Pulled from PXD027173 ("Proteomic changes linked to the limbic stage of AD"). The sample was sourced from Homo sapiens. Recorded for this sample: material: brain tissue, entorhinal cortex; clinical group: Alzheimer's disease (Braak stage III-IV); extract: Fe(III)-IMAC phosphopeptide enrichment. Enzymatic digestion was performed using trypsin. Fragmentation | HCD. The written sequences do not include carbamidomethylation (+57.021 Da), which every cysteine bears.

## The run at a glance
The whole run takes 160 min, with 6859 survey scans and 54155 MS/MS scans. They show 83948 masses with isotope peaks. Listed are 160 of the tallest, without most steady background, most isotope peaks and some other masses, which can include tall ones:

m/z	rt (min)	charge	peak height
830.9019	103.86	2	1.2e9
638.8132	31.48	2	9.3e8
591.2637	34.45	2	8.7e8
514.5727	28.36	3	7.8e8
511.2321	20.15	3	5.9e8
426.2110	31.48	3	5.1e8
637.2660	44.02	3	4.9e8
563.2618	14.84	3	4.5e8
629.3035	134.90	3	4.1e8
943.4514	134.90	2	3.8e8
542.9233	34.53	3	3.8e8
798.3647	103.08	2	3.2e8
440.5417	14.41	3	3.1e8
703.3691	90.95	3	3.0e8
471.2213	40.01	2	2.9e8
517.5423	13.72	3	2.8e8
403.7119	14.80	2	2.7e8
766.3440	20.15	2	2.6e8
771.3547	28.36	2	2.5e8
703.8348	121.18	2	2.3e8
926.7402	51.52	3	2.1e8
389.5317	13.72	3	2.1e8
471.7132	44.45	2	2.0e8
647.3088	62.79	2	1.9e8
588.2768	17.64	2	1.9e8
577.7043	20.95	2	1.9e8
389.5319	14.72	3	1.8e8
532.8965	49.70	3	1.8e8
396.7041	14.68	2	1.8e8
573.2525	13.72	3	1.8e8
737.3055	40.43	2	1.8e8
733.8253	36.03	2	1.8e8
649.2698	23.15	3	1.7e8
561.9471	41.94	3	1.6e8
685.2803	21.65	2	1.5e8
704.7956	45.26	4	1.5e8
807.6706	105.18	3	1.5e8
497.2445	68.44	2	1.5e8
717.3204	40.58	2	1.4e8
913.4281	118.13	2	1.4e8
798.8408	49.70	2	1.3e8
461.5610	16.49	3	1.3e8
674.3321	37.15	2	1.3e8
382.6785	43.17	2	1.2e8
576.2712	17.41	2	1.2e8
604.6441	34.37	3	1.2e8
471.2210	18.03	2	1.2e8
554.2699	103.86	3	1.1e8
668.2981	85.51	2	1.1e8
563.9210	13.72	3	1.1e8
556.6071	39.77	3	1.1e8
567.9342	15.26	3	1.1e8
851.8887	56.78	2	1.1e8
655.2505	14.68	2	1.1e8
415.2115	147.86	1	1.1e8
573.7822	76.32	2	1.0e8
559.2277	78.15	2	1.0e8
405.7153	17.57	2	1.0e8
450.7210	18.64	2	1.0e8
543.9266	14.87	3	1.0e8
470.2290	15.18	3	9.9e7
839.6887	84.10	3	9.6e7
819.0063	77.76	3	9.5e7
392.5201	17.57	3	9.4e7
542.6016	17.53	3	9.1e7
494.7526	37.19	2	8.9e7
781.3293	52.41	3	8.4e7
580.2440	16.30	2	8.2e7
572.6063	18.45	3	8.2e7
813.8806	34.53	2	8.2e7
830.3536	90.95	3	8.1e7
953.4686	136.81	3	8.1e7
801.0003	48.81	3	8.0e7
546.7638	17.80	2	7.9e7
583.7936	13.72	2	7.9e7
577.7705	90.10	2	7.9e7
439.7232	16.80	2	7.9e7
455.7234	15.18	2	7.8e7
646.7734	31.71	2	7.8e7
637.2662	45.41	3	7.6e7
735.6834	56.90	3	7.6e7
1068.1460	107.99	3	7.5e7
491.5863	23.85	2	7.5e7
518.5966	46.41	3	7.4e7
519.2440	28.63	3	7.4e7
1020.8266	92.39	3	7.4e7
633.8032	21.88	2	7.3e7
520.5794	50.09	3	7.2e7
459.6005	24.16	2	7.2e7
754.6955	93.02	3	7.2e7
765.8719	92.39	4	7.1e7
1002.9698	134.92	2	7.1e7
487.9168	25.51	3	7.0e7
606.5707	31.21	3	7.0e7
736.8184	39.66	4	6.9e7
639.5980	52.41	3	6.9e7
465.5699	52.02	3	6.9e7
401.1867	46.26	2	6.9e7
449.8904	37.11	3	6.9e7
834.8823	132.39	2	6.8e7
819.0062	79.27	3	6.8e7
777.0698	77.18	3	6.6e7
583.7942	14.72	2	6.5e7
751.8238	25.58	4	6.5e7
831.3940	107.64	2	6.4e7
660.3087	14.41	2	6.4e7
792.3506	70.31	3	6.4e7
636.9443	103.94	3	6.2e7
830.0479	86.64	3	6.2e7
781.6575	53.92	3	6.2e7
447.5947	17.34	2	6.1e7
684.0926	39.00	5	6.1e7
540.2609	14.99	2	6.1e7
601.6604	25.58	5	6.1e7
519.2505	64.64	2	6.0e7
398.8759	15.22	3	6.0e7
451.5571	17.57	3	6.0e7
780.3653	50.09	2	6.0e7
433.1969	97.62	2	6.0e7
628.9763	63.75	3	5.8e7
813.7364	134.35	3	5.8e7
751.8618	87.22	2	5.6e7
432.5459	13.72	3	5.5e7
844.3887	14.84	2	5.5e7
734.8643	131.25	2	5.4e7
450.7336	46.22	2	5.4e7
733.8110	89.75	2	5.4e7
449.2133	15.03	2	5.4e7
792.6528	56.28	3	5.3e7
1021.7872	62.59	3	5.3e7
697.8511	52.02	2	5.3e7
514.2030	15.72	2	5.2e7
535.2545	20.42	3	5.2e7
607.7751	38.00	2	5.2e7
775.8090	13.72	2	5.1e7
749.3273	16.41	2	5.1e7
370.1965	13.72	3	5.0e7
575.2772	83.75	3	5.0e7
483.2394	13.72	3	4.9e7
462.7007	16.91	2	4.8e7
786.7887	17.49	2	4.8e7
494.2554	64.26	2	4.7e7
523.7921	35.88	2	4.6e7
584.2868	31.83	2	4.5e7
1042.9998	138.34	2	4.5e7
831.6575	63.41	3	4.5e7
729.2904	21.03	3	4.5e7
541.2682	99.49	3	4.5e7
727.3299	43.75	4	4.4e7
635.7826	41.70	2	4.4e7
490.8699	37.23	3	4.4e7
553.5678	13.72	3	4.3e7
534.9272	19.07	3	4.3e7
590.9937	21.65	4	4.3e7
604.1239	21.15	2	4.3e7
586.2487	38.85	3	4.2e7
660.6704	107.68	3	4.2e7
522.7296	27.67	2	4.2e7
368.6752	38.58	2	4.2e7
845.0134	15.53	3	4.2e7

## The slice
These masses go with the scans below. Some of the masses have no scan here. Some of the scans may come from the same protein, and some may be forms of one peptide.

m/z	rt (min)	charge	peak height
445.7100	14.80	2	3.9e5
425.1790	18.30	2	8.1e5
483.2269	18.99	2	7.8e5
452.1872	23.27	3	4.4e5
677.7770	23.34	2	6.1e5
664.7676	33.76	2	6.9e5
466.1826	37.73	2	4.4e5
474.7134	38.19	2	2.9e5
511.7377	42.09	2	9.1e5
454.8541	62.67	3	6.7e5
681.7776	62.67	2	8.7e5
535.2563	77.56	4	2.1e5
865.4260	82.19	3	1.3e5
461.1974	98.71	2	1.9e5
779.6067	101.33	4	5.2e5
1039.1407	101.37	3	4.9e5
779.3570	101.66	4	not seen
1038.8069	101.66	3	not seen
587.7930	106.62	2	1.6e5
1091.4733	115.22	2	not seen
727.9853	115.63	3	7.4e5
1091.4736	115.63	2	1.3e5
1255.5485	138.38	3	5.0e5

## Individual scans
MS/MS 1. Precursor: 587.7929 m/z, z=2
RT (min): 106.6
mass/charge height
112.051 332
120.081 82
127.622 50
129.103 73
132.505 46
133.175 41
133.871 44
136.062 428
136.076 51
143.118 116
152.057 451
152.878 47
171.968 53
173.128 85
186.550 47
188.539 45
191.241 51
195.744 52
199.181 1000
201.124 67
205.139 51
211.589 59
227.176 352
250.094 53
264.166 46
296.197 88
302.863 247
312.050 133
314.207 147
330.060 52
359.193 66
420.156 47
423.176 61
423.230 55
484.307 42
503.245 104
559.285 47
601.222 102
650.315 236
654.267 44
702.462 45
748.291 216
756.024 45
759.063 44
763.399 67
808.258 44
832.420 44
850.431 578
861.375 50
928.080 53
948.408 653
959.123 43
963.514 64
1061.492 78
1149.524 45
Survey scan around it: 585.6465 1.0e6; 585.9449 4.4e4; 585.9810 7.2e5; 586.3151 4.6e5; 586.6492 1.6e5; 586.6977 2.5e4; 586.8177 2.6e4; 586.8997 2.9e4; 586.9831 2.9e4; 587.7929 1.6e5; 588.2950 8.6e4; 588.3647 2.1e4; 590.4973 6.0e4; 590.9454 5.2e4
Leading candidate: IISIFSGT(ph)EK (prob. 70%); else IISIFS(ph)GTEK (prob. 30%)
The doubt is over which residue is modified.
Protein: Serine/threonine-protein kinase PAK 2 (PAK2, Q13177)
Assigned peaks, assuming the first: 601.222: y(5); 748.291: y(6); 861.375: y(7); 948.408: y(8); 1061.492: y(9); 227.176: b(2); 314.207: b(3); 129.103: y(1)-H2O; 359.193: y(3)-H3PO4; 503.245: y(5)-H3PO4; 650.315: y(6)-H3PO4; 763.399: y(7)-H3PO4; 850.431: y(8)-H3PO4; 963.514: y(9)-H3PO4; 296.197: b(3)-H2O; 199.181: a(2); 173.128: int. IS-CO; 201.124: int. IS; 120.081: imm. F

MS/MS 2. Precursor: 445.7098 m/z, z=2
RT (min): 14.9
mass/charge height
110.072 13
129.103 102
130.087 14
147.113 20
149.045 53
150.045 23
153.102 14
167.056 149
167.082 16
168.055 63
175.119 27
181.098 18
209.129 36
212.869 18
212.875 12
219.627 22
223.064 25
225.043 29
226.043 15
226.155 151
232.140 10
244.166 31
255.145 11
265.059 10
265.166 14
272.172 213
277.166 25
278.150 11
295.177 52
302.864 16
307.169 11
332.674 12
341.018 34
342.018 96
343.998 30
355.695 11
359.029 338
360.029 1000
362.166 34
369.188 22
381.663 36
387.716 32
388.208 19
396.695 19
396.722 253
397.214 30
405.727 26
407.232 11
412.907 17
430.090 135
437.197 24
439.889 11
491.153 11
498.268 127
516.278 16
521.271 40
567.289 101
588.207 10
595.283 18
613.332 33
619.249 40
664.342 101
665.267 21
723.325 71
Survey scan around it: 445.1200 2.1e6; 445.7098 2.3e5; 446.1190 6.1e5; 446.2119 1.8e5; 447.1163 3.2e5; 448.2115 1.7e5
Leading candidate: KPS(ph)PEPR (prob. 90%)
Protein: Tight junction protein 2 (TJP2, Q9UDY2)
Assigned peaks: 175.119: y(1); 272.172: y(2); 498.268: y(4); 665.267: y(5); 381.663: y(6)^2; 226.155: b(2); 619.249: b(5); 255.145: y(2)-NH3; 567.289: y(5)-H3PO4; 664.342: y(6)-H3PO4; 332.674: y(6)-H3PO4^2; 209.129: b(2)-NH3; 295.177: b(3)-H3PO4; 521.271: b(5)-H3PO4; 396.722: parent-H3PO4^2; 437.197: parent-NH3^2; 491.153: int. PS(ph)PE; 588.207: int. PS(ph)PEP

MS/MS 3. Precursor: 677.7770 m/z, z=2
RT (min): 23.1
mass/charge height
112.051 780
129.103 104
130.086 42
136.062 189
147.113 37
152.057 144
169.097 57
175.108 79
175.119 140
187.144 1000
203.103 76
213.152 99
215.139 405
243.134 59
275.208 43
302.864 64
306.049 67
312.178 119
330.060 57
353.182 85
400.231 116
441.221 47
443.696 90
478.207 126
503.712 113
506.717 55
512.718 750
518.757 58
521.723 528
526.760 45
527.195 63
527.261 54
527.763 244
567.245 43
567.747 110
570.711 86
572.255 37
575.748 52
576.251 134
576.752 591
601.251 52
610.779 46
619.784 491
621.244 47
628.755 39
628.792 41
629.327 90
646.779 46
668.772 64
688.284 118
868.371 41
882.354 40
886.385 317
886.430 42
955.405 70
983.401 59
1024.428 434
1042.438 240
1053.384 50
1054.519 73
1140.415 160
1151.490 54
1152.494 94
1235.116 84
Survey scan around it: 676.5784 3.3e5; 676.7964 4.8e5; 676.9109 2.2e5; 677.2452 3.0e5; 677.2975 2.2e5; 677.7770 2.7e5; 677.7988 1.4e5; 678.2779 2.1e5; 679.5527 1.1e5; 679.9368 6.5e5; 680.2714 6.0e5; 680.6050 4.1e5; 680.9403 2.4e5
Leading candidate: TISS(ph)PTSCEHR (prob. 99%)
Protein: Sprouty-related, EVH1 domain-containing protein 2 (SPRED2, Q7Z698)
Assigned peaks: 175.119: y(1); 312.178: y(2); 441.221: y(3); 601.251: y(4); 688.284: y(5); 886.385: y(7); 443.696: y(7)^2; 1053.384: y(8); 527.195: y(8)^2; 1140.415: y(9); 570.711: y(9)^2; 215.139: b(2); 868.371: y(7)-H2O; 955.405: y(8)-H3PO4; 478.207: y(8)-H3PO4^2; 1042.438: y(9)-H3PO4; 521.723: y(9)-H3PO4^2; 187.144: a(2); 628.792: parent-H3PO4^2; 668.772: parent-H2O^2

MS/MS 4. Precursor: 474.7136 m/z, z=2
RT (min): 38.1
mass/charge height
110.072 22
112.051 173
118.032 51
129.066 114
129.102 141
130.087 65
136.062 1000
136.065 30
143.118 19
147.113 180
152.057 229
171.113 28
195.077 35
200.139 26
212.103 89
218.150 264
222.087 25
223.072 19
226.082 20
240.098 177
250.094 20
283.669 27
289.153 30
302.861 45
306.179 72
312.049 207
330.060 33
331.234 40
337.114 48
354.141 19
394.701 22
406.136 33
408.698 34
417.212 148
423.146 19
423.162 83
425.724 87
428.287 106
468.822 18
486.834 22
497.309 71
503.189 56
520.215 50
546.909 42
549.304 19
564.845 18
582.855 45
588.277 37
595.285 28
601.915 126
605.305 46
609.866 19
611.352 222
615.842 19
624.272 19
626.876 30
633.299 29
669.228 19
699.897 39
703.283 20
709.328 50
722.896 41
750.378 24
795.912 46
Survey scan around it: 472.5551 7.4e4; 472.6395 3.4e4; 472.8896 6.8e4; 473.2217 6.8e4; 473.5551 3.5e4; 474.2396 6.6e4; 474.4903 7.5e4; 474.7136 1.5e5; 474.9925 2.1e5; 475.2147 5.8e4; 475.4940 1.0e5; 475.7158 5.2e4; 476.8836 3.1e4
Leading candidate: (pyro)-QQNS(ph)PLAK (prob. 99%)
Protein: Misshapen-like kinase 1 (MINK1, Q8N4C8)
Assigned peaks: 147.113: y(1); 218.150: y(2); 331.234: y(3); 428.287: y(4); 595.285: y(5); 709.328: y(6); 240.098: b(2); 354.141: b(3); 129.102: y(1)-H2O; 130.087: y(1)-NH3; 200.139: y(2)-H2O; 497.309: y(5)-H3PO4; 611.352: y(6)-H3PO4; 306.179: y(6)-H3PO4^2; 222.087: b(2)-H2O; 223.072: b(2)-NH3; 337.114: b(3)-NH3; 423.162: b(4)-H3PO4; 520.215: b(5)-H3PO4; 633.299: b(6)-H3PO4; 212.103: a(2); 425.724: parent-H3PO4^2

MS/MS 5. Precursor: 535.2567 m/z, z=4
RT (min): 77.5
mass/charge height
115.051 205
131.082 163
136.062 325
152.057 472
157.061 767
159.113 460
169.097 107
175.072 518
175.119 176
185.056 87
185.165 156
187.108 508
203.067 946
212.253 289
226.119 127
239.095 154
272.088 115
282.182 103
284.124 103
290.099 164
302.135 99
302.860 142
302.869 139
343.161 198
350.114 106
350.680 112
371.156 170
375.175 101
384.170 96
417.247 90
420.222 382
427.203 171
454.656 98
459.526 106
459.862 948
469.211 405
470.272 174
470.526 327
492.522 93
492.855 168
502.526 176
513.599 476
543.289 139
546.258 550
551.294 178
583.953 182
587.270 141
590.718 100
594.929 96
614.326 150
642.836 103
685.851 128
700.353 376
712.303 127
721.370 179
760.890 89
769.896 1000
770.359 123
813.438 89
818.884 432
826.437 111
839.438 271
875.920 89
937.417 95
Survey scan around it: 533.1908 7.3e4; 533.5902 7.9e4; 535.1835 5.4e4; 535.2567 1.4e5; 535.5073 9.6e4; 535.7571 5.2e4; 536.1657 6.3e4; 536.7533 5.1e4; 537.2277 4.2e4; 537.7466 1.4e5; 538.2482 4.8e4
Leading candidate: SDSVLPASHGHLPQAGS(ph)LER (prob. 99%)
Protein: Misshapen-like kinase 1 (MINK1, Q8N4C8)
Assigned peaks: 175.119: y(1); 417.247: y(3); 712.303: y(6); 937.417: y(8); 469.211: y(8)^2; 770.359: y(14)^2; 818.884: y(15)^2; 546.258: y(15)^3; 583.953: y(16)^3; 203.067: b(2); 290.099: b(3); 543.289: y(5)-H3PO4; 614.326: y(6)-H3PO4; 839.438: y(8)-H3PO4; 420.222: y(8)-H3PO4^2; 685.851: y(13)-H3PO4^2; 721.370: y(14)-H3PO4^2; 769.896: y(15)-H3PO4^2; 826.437: y(16)-H3PO4^2; 185.056: b(2)-H2O; 272.088: b(3)-H2O; 371.156: b(4)-H2O; 175.072: a(2); 159.113: int. SV-CO; 169.097: int. PA; 187.108: int. SV; 226.119: int. PQ; 282.182: int. LPA; 284.124: int. DSV-H2O; 302.135: int. DSV; 587.270: int. PASHGH

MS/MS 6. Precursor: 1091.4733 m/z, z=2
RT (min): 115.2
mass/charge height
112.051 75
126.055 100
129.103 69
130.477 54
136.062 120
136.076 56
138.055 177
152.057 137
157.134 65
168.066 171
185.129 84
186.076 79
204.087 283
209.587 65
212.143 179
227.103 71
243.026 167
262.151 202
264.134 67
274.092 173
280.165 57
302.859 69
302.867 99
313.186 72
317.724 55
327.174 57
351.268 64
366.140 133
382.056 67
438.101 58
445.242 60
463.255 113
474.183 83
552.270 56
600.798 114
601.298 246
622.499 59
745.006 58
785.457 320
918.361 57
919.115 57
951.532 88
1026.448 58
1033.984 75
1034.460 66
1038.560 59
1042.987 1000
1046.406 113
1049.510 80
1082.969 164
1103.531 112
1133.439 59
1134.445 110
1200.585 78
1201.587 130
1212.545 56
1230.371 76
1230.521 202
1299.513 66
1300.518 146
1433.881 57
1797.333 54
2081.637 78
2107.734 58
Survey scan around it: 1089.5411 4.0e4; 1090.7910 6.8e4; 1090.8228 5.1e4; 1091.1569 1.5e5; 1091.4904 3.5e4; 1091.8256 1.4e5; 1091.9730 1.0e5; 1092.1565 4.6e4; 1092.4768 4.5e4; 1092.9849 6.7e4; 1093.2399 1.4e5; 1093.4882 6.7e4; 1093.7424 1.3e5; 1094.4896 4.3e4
Leading candidate: DKDDQEWESPS(ph)PPKPTVF (prob. 90%)
Protein: Death-associated protein 1 (DAP, P51397)
Assigned peaks: 463.255: y(4); 785.457: y(7); 1049.510: y(9); 474.183: b(4); 1046.406: b(8); 1133.439: b(9); 445.242: y(4)-H2O; 951.532: y(9)-H3PO4; 1038.560: y(10)-H3PO4; 227.103: b(2)-NH3; 1299.513: b(11)-H3PO4; 1082.969: parent-NH3^2

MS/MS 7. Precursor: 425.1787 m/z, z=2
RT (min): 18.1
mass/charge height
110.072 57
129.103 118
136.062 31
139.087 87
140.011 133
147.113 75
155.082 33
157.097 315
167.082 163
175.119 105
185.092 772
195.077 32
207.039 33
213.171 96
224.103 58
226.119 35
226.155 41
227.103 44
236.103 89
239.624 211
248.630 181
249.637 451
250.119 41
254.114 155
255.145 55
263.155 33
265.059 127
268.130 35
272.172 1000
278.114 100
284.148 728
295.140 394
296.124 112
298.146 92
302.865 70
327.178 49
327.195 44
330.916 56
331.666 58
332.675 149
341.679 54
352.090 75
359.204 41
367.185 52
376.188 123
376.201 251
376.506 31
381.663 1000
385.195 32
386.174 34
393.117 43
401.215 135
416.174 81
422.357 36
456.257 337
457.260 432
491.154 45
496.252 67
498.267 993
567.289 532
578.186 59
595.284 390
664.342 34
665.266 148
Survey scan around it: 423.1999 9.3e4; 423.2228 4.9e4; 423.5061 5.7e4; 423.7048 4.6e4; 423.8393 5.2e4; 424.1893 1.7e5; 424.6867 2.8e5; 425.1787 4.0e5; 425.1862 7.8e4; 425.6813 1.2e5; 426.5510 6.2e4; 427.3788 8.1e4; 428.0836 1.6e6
Leading candidate: SPS(ph)PEPR (prob. 99%)
Protein: Tight junction protein 2 (TJP2, Q9UDY2)
Assigned peaks: 175.119: y(1); 272.172: y(2); 401.215: y(3); 498.267: y(4); 249.637: y(4)^2; 665.266: y(5); 381.663: y(6)^2; 185.092: b(2); 352.090: b(3); 578.186: b(5); 255.145: y(2)-NH3; 567.289: y(5)-H3PO4; 284.148: y(5)-H3PO4^2; 664.342: y(6)-H3PO4; 332.675: y(6)-H3PO4^2; 167.082: b(2)-H2O; 254.114: b(3)-H3PO4; 157.097: a(2); 376.188: parent-H3PO4^2; 416.174: parent-H2O^2; 227.103: int. PE; 265.059: int. PS(ph); 491.154: int. PS(ph)PE

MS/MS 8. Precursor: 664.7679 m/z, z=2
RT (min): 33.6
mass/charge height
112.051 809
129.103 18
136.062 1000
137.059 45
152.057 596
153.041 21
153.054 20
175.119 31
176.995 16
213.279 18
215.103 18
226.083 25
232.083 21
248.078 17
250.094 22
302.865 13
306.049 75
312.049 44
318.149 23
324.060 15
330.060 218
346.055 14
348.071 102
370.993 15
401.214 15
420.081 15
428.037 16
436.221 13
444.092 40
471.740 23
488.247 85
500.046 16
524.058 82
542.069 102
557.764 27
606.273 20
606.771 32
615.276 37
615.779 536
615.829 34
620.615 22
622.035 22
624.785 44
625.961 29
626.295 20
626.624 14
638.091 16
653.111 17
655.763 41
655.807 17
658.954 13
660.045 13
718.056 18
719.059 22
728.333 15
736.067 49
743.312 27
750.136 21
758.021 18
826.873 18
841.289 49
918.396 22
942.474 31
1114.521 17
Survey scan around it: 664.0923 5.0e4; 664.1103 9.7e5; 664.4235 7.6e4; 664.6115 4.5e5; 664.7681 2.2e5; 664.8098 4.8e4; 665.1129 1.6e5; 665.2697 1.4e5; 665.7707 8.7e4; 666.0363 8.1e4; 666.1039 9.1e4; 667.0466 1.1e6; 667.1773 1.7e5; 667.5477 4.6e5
Leading candidate: S(ph)RSWEDSPER (prob. 80%); else SRS(ph)WEDSPER (prob. 5%)
The doubt is over which residue is modified.
Protein: Tight junction protein 2 (TJP2, Q9UDY2)
Assigned peaks, assuming the first: 175.119: y(1); 401.214: y(3); 488.247: y(4); 918.396: y(7); 841.289: b(6); 743.312: b(6)-H3PO4; 615.779: parent-H3PO4^2; 655.763: parent-H2O^2

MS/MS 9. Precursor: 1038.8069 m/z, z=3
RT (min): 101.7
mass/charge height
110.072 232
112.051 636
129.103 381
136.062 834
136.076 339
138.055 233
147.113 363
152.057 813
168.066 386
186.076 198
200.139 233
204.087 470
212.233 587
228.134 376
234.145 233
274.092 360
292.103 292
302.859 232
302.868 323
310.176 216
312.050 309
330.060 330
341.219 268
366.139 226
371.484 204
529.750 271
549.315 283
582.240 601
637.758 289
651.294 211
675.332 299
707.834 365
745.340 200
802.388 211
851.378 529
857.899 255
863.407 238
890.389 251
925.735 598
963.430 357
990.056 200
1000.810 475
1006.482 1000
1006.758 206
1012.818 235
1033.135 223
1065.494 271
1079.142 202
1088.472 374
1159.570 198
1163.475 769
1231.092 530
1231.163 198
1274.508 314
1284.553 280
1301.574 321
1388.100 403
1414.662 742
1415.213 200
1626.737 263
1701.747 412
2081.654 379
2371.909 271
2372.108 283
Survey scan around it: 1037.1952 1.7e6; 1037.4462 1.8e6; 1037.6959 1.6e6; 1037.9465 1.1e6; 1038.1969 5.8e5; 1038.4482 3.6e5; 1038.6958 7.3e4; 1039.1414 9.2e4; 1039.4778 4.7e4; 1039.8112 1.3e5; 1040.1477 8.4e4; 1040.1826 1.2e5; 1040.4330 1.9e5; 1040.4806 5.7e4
Leading candidate: NLLHADSNGYTNLPDVVQPSHS(ph)PTENSK (prob. 80%); else NLLHADSNGYTNLPDVVQPS(ph)HSPTENSK (prob. 10%)
The doubt is over which residue is modified.
Protein: Misshapen-like kinase 1 (MINK1, Q8N4C8)
Assigned peaks, assuming the first: 147.113: y(1); 234.145: y(2); 675.332: y(6); 1163.475: y(10); 582.240: y(10)^2; 745.340: y(13)^2; 1701.747: y(15); 851.378: y(15)^2; 228.134: b(2); 341.219: b(3); 549.315: b(5); 129.103: y(1)-H2O; 1065.494: y(10)-H3PO4; 1274.508: y(11)-NH3; 637.758: y(11)-NH3^2; 802.388: y(15)-H3PO4^2; 200.139: a(2); 1033.135: parent-NH3^3; 110.072: imm. H; 136.076: imm. Y

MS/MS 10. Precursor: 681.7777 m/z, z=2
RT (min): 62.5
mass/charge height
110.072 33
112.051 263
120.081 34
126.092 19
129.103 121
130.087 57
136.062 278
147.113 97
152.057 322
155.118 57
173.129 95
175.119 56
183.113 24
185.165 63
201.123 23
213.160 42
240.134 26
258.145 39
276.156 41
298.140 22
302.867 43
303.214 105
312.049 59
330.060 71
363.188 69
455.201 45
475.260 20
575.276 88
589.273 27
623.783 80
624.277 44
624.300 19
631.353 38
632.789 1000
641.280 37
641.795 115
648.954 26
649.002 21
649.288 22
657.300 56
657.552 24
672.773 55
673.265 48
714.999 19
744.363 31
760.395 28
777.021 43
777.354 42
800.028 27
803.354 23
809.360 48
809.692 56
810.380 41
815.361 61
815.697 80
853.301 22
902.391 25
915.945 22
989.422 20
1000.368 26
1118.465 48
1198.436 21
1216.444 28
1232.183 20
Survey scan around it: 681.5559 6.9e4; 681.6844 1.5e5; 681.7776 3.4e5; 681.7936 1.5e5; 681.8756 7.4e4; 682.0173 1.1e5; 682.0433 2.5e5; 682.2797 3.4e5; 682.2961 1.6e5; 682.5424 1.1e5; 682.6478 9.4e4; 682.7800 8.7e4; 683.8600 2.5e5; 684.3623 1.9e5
Leading candidate: DRNS(ph)WGGFSEK (prob. 99%)
Protein: Atlastin-1 (ATL1, Q8WXF7)
Assigned peaks: 147.113: y(1); 276.156: y(2); 363.188: y(3); 624.300: y(6); 810.380: y(7); 853.301: b(7); 1000.368: b(8); 1216.444: b(10); 129.103: y(1)-H2O; 130.087: y(1)-NH3; 258.145: y(2)-H2O; 575.276: y(10)-H3PO4^2; 455.201: b(4)-H3PO4; 641.280: b(5)-H3PO4; 902.391: b(8)-H3PO4; 989.422: b(9)-H3PO4; 1118.465: b(10)-H3PO4; 1198.436: b(10)-H2O; 632.789: parent-H3PO4^2; 672.773: parent-H2O^2; 673.265: parent-NH3^2; 120.081: imm. F

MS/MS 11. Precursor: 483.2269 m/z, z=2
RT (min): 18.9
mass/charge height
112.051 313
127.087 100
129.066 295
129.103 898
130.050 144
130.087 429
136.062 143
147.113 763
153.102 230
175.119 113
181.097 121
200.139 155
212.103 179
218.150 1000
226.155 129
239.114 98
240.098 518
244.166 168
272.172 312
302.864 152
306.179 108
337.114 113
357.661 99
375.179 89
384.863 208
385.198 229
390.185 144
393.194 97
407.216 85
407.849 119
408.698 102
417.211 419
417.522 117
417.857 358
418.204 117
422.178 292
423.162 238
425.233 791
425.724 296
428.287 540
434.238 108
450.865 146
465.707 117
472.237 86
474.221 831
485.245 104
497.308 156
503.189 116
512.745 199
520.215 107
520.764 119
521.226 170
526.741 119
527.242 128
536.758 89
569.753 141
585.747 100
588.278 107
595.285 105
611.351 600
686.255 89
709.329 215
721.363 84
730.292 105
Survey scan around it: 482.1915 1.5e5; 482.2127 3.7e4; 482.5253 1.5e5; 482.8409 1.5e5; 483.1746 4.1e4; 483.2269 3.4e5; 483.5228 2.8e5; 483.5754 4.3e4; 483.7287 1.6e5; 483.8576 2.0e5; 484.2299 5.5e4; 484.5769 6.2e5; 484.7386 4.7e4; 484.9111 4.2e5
Compared with scan 4, this peptide measures about 17.03 Da heavier. Shared peaks include that scan's y(1), y(2), y(4), y(5) and y(6).
Leading candidate: QQNS(ph)PLAK (prob. 99%)
Protein: Misshapen-like kinase 1 (MINK1, Q8N4C8)
Assigned peaks: 147.113: y(1); 218.150: y(2); 428.287: y(4); 595.285: y(5); 709.329: y(6); 129.103: y(1)-H2O; 130.087: y(1)-NH3; 200.139: y(2)-H2O; 497.308: y(5)-H3PO4; 611.351: y(6)-H3PO4; 306.179: y(6)-H3PO4^2; 239.114: b(2)-H2O; 240.098: b(2)-NH3; 730.292: b(6)-H2O; 721.363: b(7)-H3PO4; 434.238: parent-H3PO4^2; 474.221: parent-H2O^2

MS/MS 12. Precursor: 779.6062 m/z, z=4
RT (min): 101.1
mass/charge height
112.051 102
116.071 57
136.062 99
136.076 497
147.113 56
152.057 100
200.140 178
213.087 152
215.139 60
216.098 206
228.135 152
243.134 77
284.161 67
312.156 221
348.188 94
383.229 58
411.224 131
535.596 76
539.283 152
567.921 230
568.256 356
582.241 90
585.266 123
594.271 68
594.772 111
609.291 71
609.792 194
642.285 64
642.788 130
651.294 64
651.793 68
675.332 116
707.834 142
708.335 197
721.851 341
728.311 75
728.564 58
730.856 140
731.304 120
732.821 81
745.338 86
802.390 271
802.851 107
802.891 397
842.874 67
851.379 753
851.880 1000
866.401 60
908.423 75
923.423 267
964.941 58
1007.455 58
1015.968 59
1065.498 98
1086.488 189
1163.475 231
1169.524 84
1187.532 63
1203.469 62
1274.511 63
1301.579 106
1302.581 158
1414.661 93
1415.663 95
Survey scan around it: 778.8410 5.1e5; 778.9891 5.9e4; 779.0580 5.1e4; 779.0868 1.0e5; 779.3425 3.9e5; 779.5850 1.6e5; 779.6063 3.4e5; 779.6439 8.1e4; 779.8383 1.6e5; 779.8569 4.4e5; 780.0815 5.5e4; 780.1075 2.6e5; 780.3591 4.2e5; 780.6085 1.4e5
Leading candidate: NLLHADSN(deam)GYTNLPDVVQPSHS(ph)PTENSK (prob. 90%)
Protein: Misshapen-like kinase 1 (MINK1, Q8N4C8)
Assigned peaks: 147.113: y(1); 348.188: y(3); 675.332: y(6); 1163.475: y(10); 582.241: y(10)^2; 745.338: y(13)^2; 802.851: y(14)^2; 851.379: y(15)^2; 567.921: y(15)^3; 964.941: y(17)^2; 228.135: b(2); 866.401: b(8); 923.423: b(9); 1086.488: b(10); 1187.532: b(11); 594.271: b(11)^2; 1301.579: b(12); 651.294: b(12)^2; 1414.661: b(13); 707.834: b(13)^2; 1065.498: y(10)-H3PO4; 1274.511: y(11)-NH3; 802.390: y(15)-H3PO4^2; 842.874: y(15)-NH3^2; 1169.524: b(11)-H2O; 585.266: b(11)-H2O^2; 642.285: b(12)-H2O^2; 200.140: a(2); 213.087: int. PD; 216.098: int. TN; 312.156: int. PDV; 411.224: int. PDVV; 539.283: int. PDVVQ; 136.076: imm. Y; 568.256: y(15)^3 iso1; 651.793: b(12)^2 iso1; 708.335: b(13)^2 iso1; 802.891: y(15)-H3PO4^2 iso1; 851.880: y(15)^2 iso1; 1302.581: b(12) iso1; 1415.663: b(13) iso1

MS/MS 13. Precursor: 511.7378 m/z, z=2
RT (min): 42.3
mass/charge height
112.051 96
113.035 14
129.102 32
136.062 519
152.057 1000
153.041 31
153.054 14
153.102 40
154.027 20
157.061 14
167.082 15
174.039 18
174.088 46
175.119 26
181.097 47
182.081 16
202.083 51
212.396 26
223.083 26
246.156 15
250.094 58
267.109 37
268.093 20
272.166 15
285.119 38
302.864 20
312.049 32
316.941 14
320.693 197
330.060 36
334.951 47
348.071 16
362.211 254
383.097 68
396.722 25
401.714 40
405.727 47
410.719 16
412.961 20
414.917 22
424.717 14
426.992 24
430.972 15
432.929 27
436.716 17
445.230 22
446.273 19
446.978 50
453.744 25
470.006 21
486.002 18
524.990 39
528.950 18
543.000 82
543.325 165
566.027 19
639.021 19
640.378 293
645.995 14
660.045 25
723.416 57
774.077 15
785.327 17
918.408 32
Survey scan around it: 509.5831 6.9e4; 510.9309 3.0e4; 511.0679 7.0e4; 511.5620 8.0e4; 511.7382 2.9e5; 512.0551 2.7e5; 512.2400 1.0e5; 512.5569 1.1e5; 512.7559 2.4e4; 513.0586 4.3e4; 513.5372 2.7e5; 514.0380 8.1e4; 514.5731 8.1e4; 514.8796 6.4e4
Leading candidate: NST(ph)PPSLAR (prob. 99%)
Protein: Zinc finger C2HC domain-containing protein 1A (ZC2HC1A, Q96GY0)
Assigned peaks: 175.119: y(1); 246.156: y(2); 446.273: y(4); 543.325: y(5); 272.166: y(5)^2; 640.378: y(6); 320.693: y(6)^2; 202.083: b(2); 383.097: b(3); 723.416: y(7)-H3PO4; 362.211: y(7)-H3PO4^2; 405.727: y(8)-H3PO4^2; 285.119: b(3)-H3PO4; 174.088: a(2)

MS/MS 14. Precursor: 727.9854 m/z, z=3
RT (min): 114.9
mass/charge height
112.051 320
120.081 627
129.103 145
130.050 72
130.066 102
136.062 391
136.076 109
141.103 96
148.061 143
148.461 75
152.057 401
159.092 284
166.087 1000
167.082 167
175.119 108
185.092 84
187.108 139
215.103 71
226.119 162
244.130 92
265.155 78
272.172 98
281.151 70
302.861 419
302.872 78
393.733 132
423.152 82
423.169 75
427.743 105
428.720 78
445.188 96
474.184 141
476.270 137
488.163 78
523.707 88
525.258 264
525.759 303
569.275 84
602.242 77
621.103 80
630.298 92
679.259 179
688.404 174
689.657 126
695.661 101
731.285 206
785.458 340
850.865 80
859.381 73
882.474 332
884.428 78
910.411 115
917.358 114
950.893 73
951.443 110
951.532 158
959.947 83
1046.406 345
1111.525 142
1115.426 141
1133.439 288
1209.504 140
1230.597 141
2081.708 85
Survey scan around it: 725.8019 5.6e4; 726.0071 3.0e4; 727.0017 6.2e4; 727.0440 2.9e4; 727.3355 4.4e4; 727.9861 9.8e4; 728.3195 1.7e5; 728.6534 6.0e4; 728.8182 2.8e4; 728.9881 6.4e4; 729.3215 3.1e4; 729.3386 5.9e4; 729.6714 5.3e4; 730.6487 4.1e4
Same neutral mass as scan 6, at another charge and at about the same time. Shared peaks include that scan's b(4), b(8), b(9) and y(7).
Leading candidate: DKDDQEWESPS(ph)PPKPTVF (prob. 99%)
Protein: Death-associated protein 1 (DAP, P51397)
Assigned peaks: 166.087: y(1); 265.155: y(2); 688.404: y(6); 785.458: y(7); 525.258: y(9)^2; 244.130: b(2); 474.184: b(4); 602.242: b(5); 731.285: b(6); 917.358: b(7); 1046.406: b(8); 523.707: b(8)^2; 1133.439: b(9); 427.743: y(8)-H3PO4^2; 951.532: y(9)-H3PO4; 476.270: y(9)-H3PO4^2; 226.119: b(2)-H2O; 1115.426: b(9)-H2O; 910.411: b(16)-H3PO4^2; 950.893: b(16)-NH3^2; 959.947: b(17)-H3PO4^2; 167.082: int. SP-H2O; 185.092: int. SP; 488.163: int. DDQE; 120.081: imm. F; 159.092: imm. W; 525.759: y(9)^2 iso1

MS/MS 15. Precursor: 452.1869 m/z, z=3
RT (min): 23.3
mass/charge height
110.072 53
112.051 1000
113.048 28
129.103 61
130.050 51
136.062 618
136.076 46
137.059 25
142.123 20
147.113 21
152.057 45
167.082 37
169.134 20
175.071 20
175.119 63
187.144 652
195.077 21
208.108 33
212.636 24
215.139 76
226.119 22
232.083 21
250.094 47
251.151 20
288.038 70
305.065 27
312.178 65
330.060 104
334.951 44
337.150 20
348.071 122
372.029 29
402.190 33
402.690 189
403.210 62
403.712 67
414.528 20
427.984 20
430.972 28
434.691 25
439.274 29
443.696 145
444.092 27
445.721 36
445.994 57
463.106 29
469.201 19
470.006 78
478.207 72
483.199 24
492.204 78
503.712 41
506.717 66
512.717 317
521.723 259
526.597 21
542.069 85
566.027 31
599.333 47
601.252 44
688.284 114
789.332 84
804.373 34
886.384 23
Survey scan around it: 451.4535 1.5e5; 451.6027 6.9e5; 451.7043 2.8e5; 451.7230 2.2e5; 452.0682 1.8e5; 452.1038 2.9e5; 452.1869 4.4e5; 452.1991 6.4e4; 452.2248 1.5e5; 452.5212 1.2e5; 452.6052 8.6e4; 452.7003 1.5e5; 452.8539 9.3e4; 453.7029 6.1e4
The same neutral mass as scan 3, in a different charge state and at about the same time. Shared peaks include scan 3's b(2), y(1), y(2), y(4), y(5), y(7) and y(7)^2.
Leading candidate: TISS(ph)PTSCEHR (prob. 95%)
Protein: Sprouty-related, EVH1 domain-containing protein 2 (SPRED2, Q7Z698)
Assigned peaks: 175.119: y(1); 312.178: y(2); 601.252: y(4); 688.284: y(5); 789.332: y(6); 886.384: y(7); 443.696: y(7)^2; 215.139: b(2); 434.691: y(7)-H2O^2; 478.207: y(8)-H3PO4^2; 521.723: y(9)-H3PO4^2; 187.144: a(2); 110.072: imm. H

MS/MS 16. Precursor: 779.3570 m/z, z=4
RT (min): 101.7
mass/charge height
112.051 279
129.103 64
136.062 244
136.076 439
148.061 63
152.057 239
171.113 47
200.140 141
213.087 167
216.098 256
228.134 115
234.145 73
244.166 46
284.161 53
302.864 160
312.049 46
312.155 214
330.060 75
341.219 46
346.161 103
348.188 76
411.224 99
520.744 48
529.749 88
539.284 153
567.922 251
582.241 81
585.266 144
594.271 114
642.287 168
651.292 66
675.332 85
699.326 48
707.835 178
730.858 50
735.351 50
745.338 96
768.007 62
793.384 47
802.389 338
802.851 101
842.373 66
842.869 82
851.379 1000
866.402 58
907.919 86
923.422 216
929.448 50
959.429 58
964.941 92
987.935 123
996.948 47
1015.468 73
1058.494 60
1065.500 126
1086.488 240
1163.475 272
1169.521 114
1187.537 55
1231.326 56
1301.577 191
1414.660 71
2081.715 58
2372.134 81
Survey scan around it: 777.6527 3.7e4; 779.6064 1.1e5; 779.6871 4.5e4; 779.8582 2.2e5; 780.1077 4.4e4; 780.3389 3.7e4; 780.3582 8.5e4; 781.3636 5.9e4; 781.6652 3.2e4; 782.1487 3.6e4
Relative to scan 12, this peptide measures about 1.00 Da lighter. The peaks in common include that scan's y(6), y(10), y(10)^2, y(13)^2, y(14)^2, y(15)^2, y(15)^3 and y(17)^2.
Leading candidate: NLLHADSNGYTNLPDVVQPSHS(ph)PTENSK (prob. 70%); else NLLHADSNGYTNLPDVVQPS(ph)HSPTENSK (prob. 20%)
The doubt is over which residue is modified.
Protein: Misshapen-like kinase 1 (MINK1, Q8N4C8)
Assigned peaks, assuming the first: 234.145: y(2); 348.188: y(3); 675.332: y(6); 1163.475: y(10); 582.241: y(10)^2; 745.338: y(13)^2; 802.851: y(14)^2; 851.379: y(15)^2; 567.922: y(15)^3; 907.919: y(16)^2; 964.941: y(17)^2; 1015.468: y(18)^2; 228.134: b(2); 341.219: b(3); 129.103: y(1)-H2O; 1065.500: y(10)-H3PO4; 802.389: y(15)-H3PO4^2; 842.373: y(15)-H2O^2; 842.869: y(15)-NH3^2; 1169.521: b(11)-NH3; 585.266: b(11)-NH3^2; 642.287: b(12)-NH3^2; 200.140: a(2); 213.087: int. PD; 216.098: int. TN; 312.155: int. PDV; 411.224: int. PDVV; 539.284: int. PDVVQ; 136.076: imm. Y

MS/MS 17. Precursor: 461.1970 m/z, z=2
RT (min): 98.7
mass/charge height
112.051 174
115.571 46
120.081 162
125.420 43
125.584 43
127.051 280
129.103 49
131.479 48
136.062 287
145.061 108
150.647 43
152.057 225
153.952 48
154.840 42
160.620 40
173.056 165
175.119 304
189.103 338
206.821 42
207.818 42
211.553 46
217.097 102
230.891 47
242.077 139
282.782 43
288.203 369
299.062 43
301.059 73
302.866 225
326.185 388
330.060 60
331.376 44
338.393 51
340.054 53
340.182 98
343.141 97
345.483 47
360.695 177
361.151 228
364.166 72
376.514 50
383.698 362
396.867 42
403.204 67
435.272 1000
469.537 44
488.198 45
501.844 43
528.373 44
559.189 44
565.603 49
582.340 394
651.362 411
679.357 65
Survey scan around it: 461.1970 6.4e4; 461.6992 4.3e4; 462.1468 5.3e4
Leading candidate: GDS(ph)FFIR (prob. 99%)
Protein: Tight junction protein 2 (TJP2, Q9UDY2)
Assigned peaks: 175.119: y(1); 288.203: y(2); 435.272: y(3); 582.340: y(4); 173.056: b(2); 340.054: b(3); 651.362: y(5)-H3PO4; 326.185: y(5)-H3PO4^2; 383.698: y(6)-H3PO4^2; 242.077: b(3)-H3PO4; 145.061: a(2); 120.081: imm. F

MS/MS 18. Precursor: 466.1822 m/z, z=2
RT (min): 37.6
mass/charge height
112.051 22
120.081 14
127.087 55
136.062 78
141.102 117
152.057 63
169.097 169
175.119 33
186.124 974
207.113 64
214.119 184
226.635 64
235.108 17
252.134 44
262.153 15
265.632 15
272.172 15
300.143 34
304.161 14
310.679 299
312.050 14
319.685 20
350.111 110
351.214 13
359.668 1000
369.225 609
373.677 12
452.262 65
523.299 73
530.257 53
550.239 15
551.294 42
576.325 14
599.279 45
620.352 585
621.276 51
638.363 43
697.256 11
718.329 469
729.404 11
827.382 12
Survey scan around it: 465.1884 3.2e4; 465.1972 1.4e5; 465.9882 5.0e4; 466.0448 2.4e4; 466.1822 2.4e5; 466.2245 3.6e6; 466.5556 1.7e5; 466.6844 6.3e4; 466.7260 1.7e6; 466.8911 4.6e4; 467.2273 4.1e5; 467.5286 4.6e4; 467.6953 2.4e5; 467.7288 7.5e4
Leading candidate: SFS(ph)PEER (prob. 90%)
Protein: Tight junction protein 2 (TJP2, Q9UDY2)
Assigned peaks: 175.119: y(1); 304.161: y(2); 530.257: y(4); 265.632: y(4)^2; 697.256: y(5); 235.108: b(2); 599.279: y(5)-H3PO4; 300.143: y(5)-H3PO4^2; 373.677: y(6)-H3PO4^2; 207.113: a(2); 120.081: imm. F

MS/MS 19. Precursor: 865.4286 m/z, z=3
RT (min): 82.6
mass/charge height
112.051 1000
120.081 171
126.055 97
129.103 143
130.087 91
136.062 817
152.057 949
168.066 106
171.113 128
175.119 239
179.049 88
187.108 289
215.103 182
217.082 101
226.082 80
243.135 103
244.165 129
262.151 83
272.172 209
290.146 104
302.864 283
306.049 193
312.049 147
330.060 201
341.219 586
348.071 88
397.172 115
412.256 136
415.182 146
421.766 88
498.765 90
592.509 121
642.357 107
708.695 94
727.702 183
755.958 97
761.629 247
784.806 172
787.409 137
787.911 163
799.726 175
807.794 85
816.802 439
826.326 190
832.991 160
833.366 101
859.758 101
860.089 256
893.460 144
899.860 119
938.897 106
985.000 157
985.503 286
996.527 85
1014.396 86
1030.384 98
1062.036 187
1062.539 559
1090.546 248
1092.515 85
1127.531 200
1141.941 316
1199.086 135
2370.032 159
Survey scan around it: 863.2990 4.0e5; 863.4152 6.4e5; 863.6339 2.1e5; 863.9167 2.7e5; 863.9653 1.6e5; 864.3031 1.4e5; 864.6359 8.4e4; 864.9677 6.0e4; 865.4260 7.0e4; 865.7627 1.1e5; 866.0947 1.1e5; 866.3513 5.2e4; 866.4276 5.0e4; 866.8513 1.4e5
Leading candidate: PTSEGPGPSPNPPAWVRPDNEAPPK (prob. 90%)
Protein: Misshapen-like kinase 1 (MINK1, Q8N4C8)
Assigned peaks: 244.165: y(2); 341.219: y(3); 171.113: y(3)^2; 412.256: y(4); 787.409: y(14)^2; 985.000: y(18)^2; 1062.036: y(20)^2; 1090.546: y(21)^2; 415.182: b(4); 1127.531: b(22)^2; 129.103: y(1)-H2O; 130.087: y(1)-NH3; 397.172: b(4)-H2O; 859.758: parent-NH3^3; 787.911: y(14)^2 iso1; 860.089: parent-NH3^3 iso1; 985.503: y(18)^2 iso1

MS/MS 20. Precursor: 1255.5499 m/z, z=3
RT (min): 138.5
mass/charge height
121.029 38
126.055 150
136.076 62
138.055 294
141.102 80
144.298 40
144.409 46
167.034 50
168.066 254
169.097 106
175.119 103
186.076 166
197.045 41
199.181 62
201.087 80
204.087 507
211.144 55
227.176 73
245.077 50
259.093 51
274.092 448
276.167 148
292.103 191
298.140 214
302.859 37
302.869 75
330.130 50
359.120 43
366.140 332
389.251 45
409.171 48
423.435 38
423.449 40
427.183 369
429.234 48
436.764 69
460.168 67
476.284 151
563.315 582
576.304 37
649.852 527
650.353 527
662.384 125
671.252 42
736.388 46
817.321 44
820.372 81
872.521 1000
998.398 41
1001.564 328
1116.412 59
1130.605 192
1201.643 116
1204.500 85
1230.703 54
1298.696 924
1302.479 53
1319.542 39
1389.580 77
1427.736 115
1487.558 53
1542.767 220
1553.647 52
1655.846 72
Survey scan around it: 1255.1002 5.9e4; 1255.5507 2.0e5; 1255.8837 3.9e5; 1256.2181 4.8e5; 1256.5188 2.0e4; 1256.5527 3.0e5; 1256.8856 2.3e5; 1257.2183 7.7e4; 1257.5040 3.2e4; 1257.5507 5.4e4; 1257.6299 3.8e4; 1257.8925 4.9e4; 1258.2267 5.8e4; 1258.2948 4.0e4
Leading candidate: LISDFEDT(ph)DGEGGAYTDNELDEPAEEPLVSSITR (prob. 98%)
Protein: Tight junction protein 2 (TJP2, Q9UDY2)
Assigned peaks: 175.119: y(1); 276.167: y(2); 389.251: y(3); 476.284: y(4); 563.315: y(5); 662.384: y(6); 872.521: y(8); 436.764: y(8)^2; 1001.564: y(9); 1130.605: y(10); 1201.643: y(11); 1298.696: y(12); 649.852: y(12)^2; 1427.736: y(13); 1542.767: y(14); 1655.846: y(15); 227.176: b(2); 429.234: b(4); 576.304: b(5); 820.372: b(7); 1116.412: b(9); 1302.479: b(11); 1487.558: b(14); 1204.500: b(11)-H3PO4; 1389.580: b(14)-H3PO4; 199.181: a(2); 141.102: int. PA-CO; 169.097: int. PA; 201.087: int. AE; 211.144: int. PL; 245.077: int. ED; 259.093: int. EE; 298.140: int. EPA; 330.130: int. AEE; 359.120: int. DNE; 427.183: int. EPAE; 460.168: int. TDNE; 136.076: imm. Y; 650.353: y(12)^2 iso1

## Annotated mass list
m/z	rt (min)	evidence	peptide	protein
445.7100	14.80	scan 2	KPS(ph)PEPR	TJP2
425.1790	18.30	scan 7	SPS(ph)PEPR	TJP2
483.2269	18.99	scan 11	QQNS(ph)PLAK	MINK1
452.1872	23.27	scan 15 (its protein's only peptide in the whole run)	TISS(ph)PTSCEHR	SPRED2 (rests on one peptide)
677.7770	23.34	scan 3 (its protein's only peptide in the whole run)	TISS(ph)PTSCEHR	SPRED2 (rests on one peptide)
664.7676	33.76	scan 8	S(ph)RSWEDSPER (site uncertain)	TJP2
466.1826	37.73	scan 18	SFS(ph)PEER	TJP2
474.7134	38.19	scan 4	(pyro)-QQNS(ph)PLAK	MINK1
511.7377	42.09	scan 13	NST(ph)PPSLAR	ZC2HC1A
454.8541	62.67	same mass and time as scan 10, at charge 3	DRNS(ph)WGGFSEK	ATL1
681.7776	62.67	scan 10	DRNS(ph)WGGFSEK	ATL1
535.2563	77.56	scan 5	SDSVLPASHGHLPQAGS(ph)LER	MINK1
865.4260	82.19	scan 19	PTSEGPGPSPNPPAWVRPDNEAPPK	MINK1
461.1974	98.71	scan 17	GDS(ph)FFIR	TJP2
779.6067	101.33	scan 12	NLLHADSN(deam)GYTNLPDVVQPSHS(ph)PTENSK	MINK1
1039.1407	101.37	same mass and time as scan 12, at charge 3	NLLHADSN(deam)GYTNLPDVVQPSHS(ph)PTENSK	MINK1
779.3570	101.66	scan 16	NLLHADSNGYTNLPDVVQPSHS(ph)PTENSK (site uncertain)	MINK1
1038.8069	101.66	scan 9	NLLHADSNGYTNLPDVVQPSHS(ph)PTENSK (site uncertain)	MINK1
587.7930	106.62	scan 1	IISIFSGT(ph)EK (site uncertain)	PAK2
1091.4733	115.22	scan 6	DKDDQEWESPS(ph)PPKPTVF	DAP
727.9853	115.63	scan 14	DKDDQEWESPS(ph)PPKPTVF	DAP
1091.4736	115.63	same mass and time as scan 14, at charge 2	DKDDQEWESPS(ph)PPKPTVF	DAP
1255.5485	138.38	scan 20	LISDFEDT(ph)DGEGGAYTDNELDEPAEEPLVSSITR	TJP2

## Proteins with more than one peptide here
- Scans 2, 7, 8, 17, 18 and 20: 6 peptides of Tight junction protein 2 (TJP2, Q9UDY2). These scans cover residues 168-177, 294-300, 413-419, 604-610, 918-951 and 964-970 of its 1190 residues.
- Scans 4, 5, 9, 11, 12, 16 and 19: 4 peptides of Misshapen-like kinase 1 (MINK1, Q8N4C8). These scans cover residues 532-539, 643-667, 747-766 and 897-924 of its 1332 residues.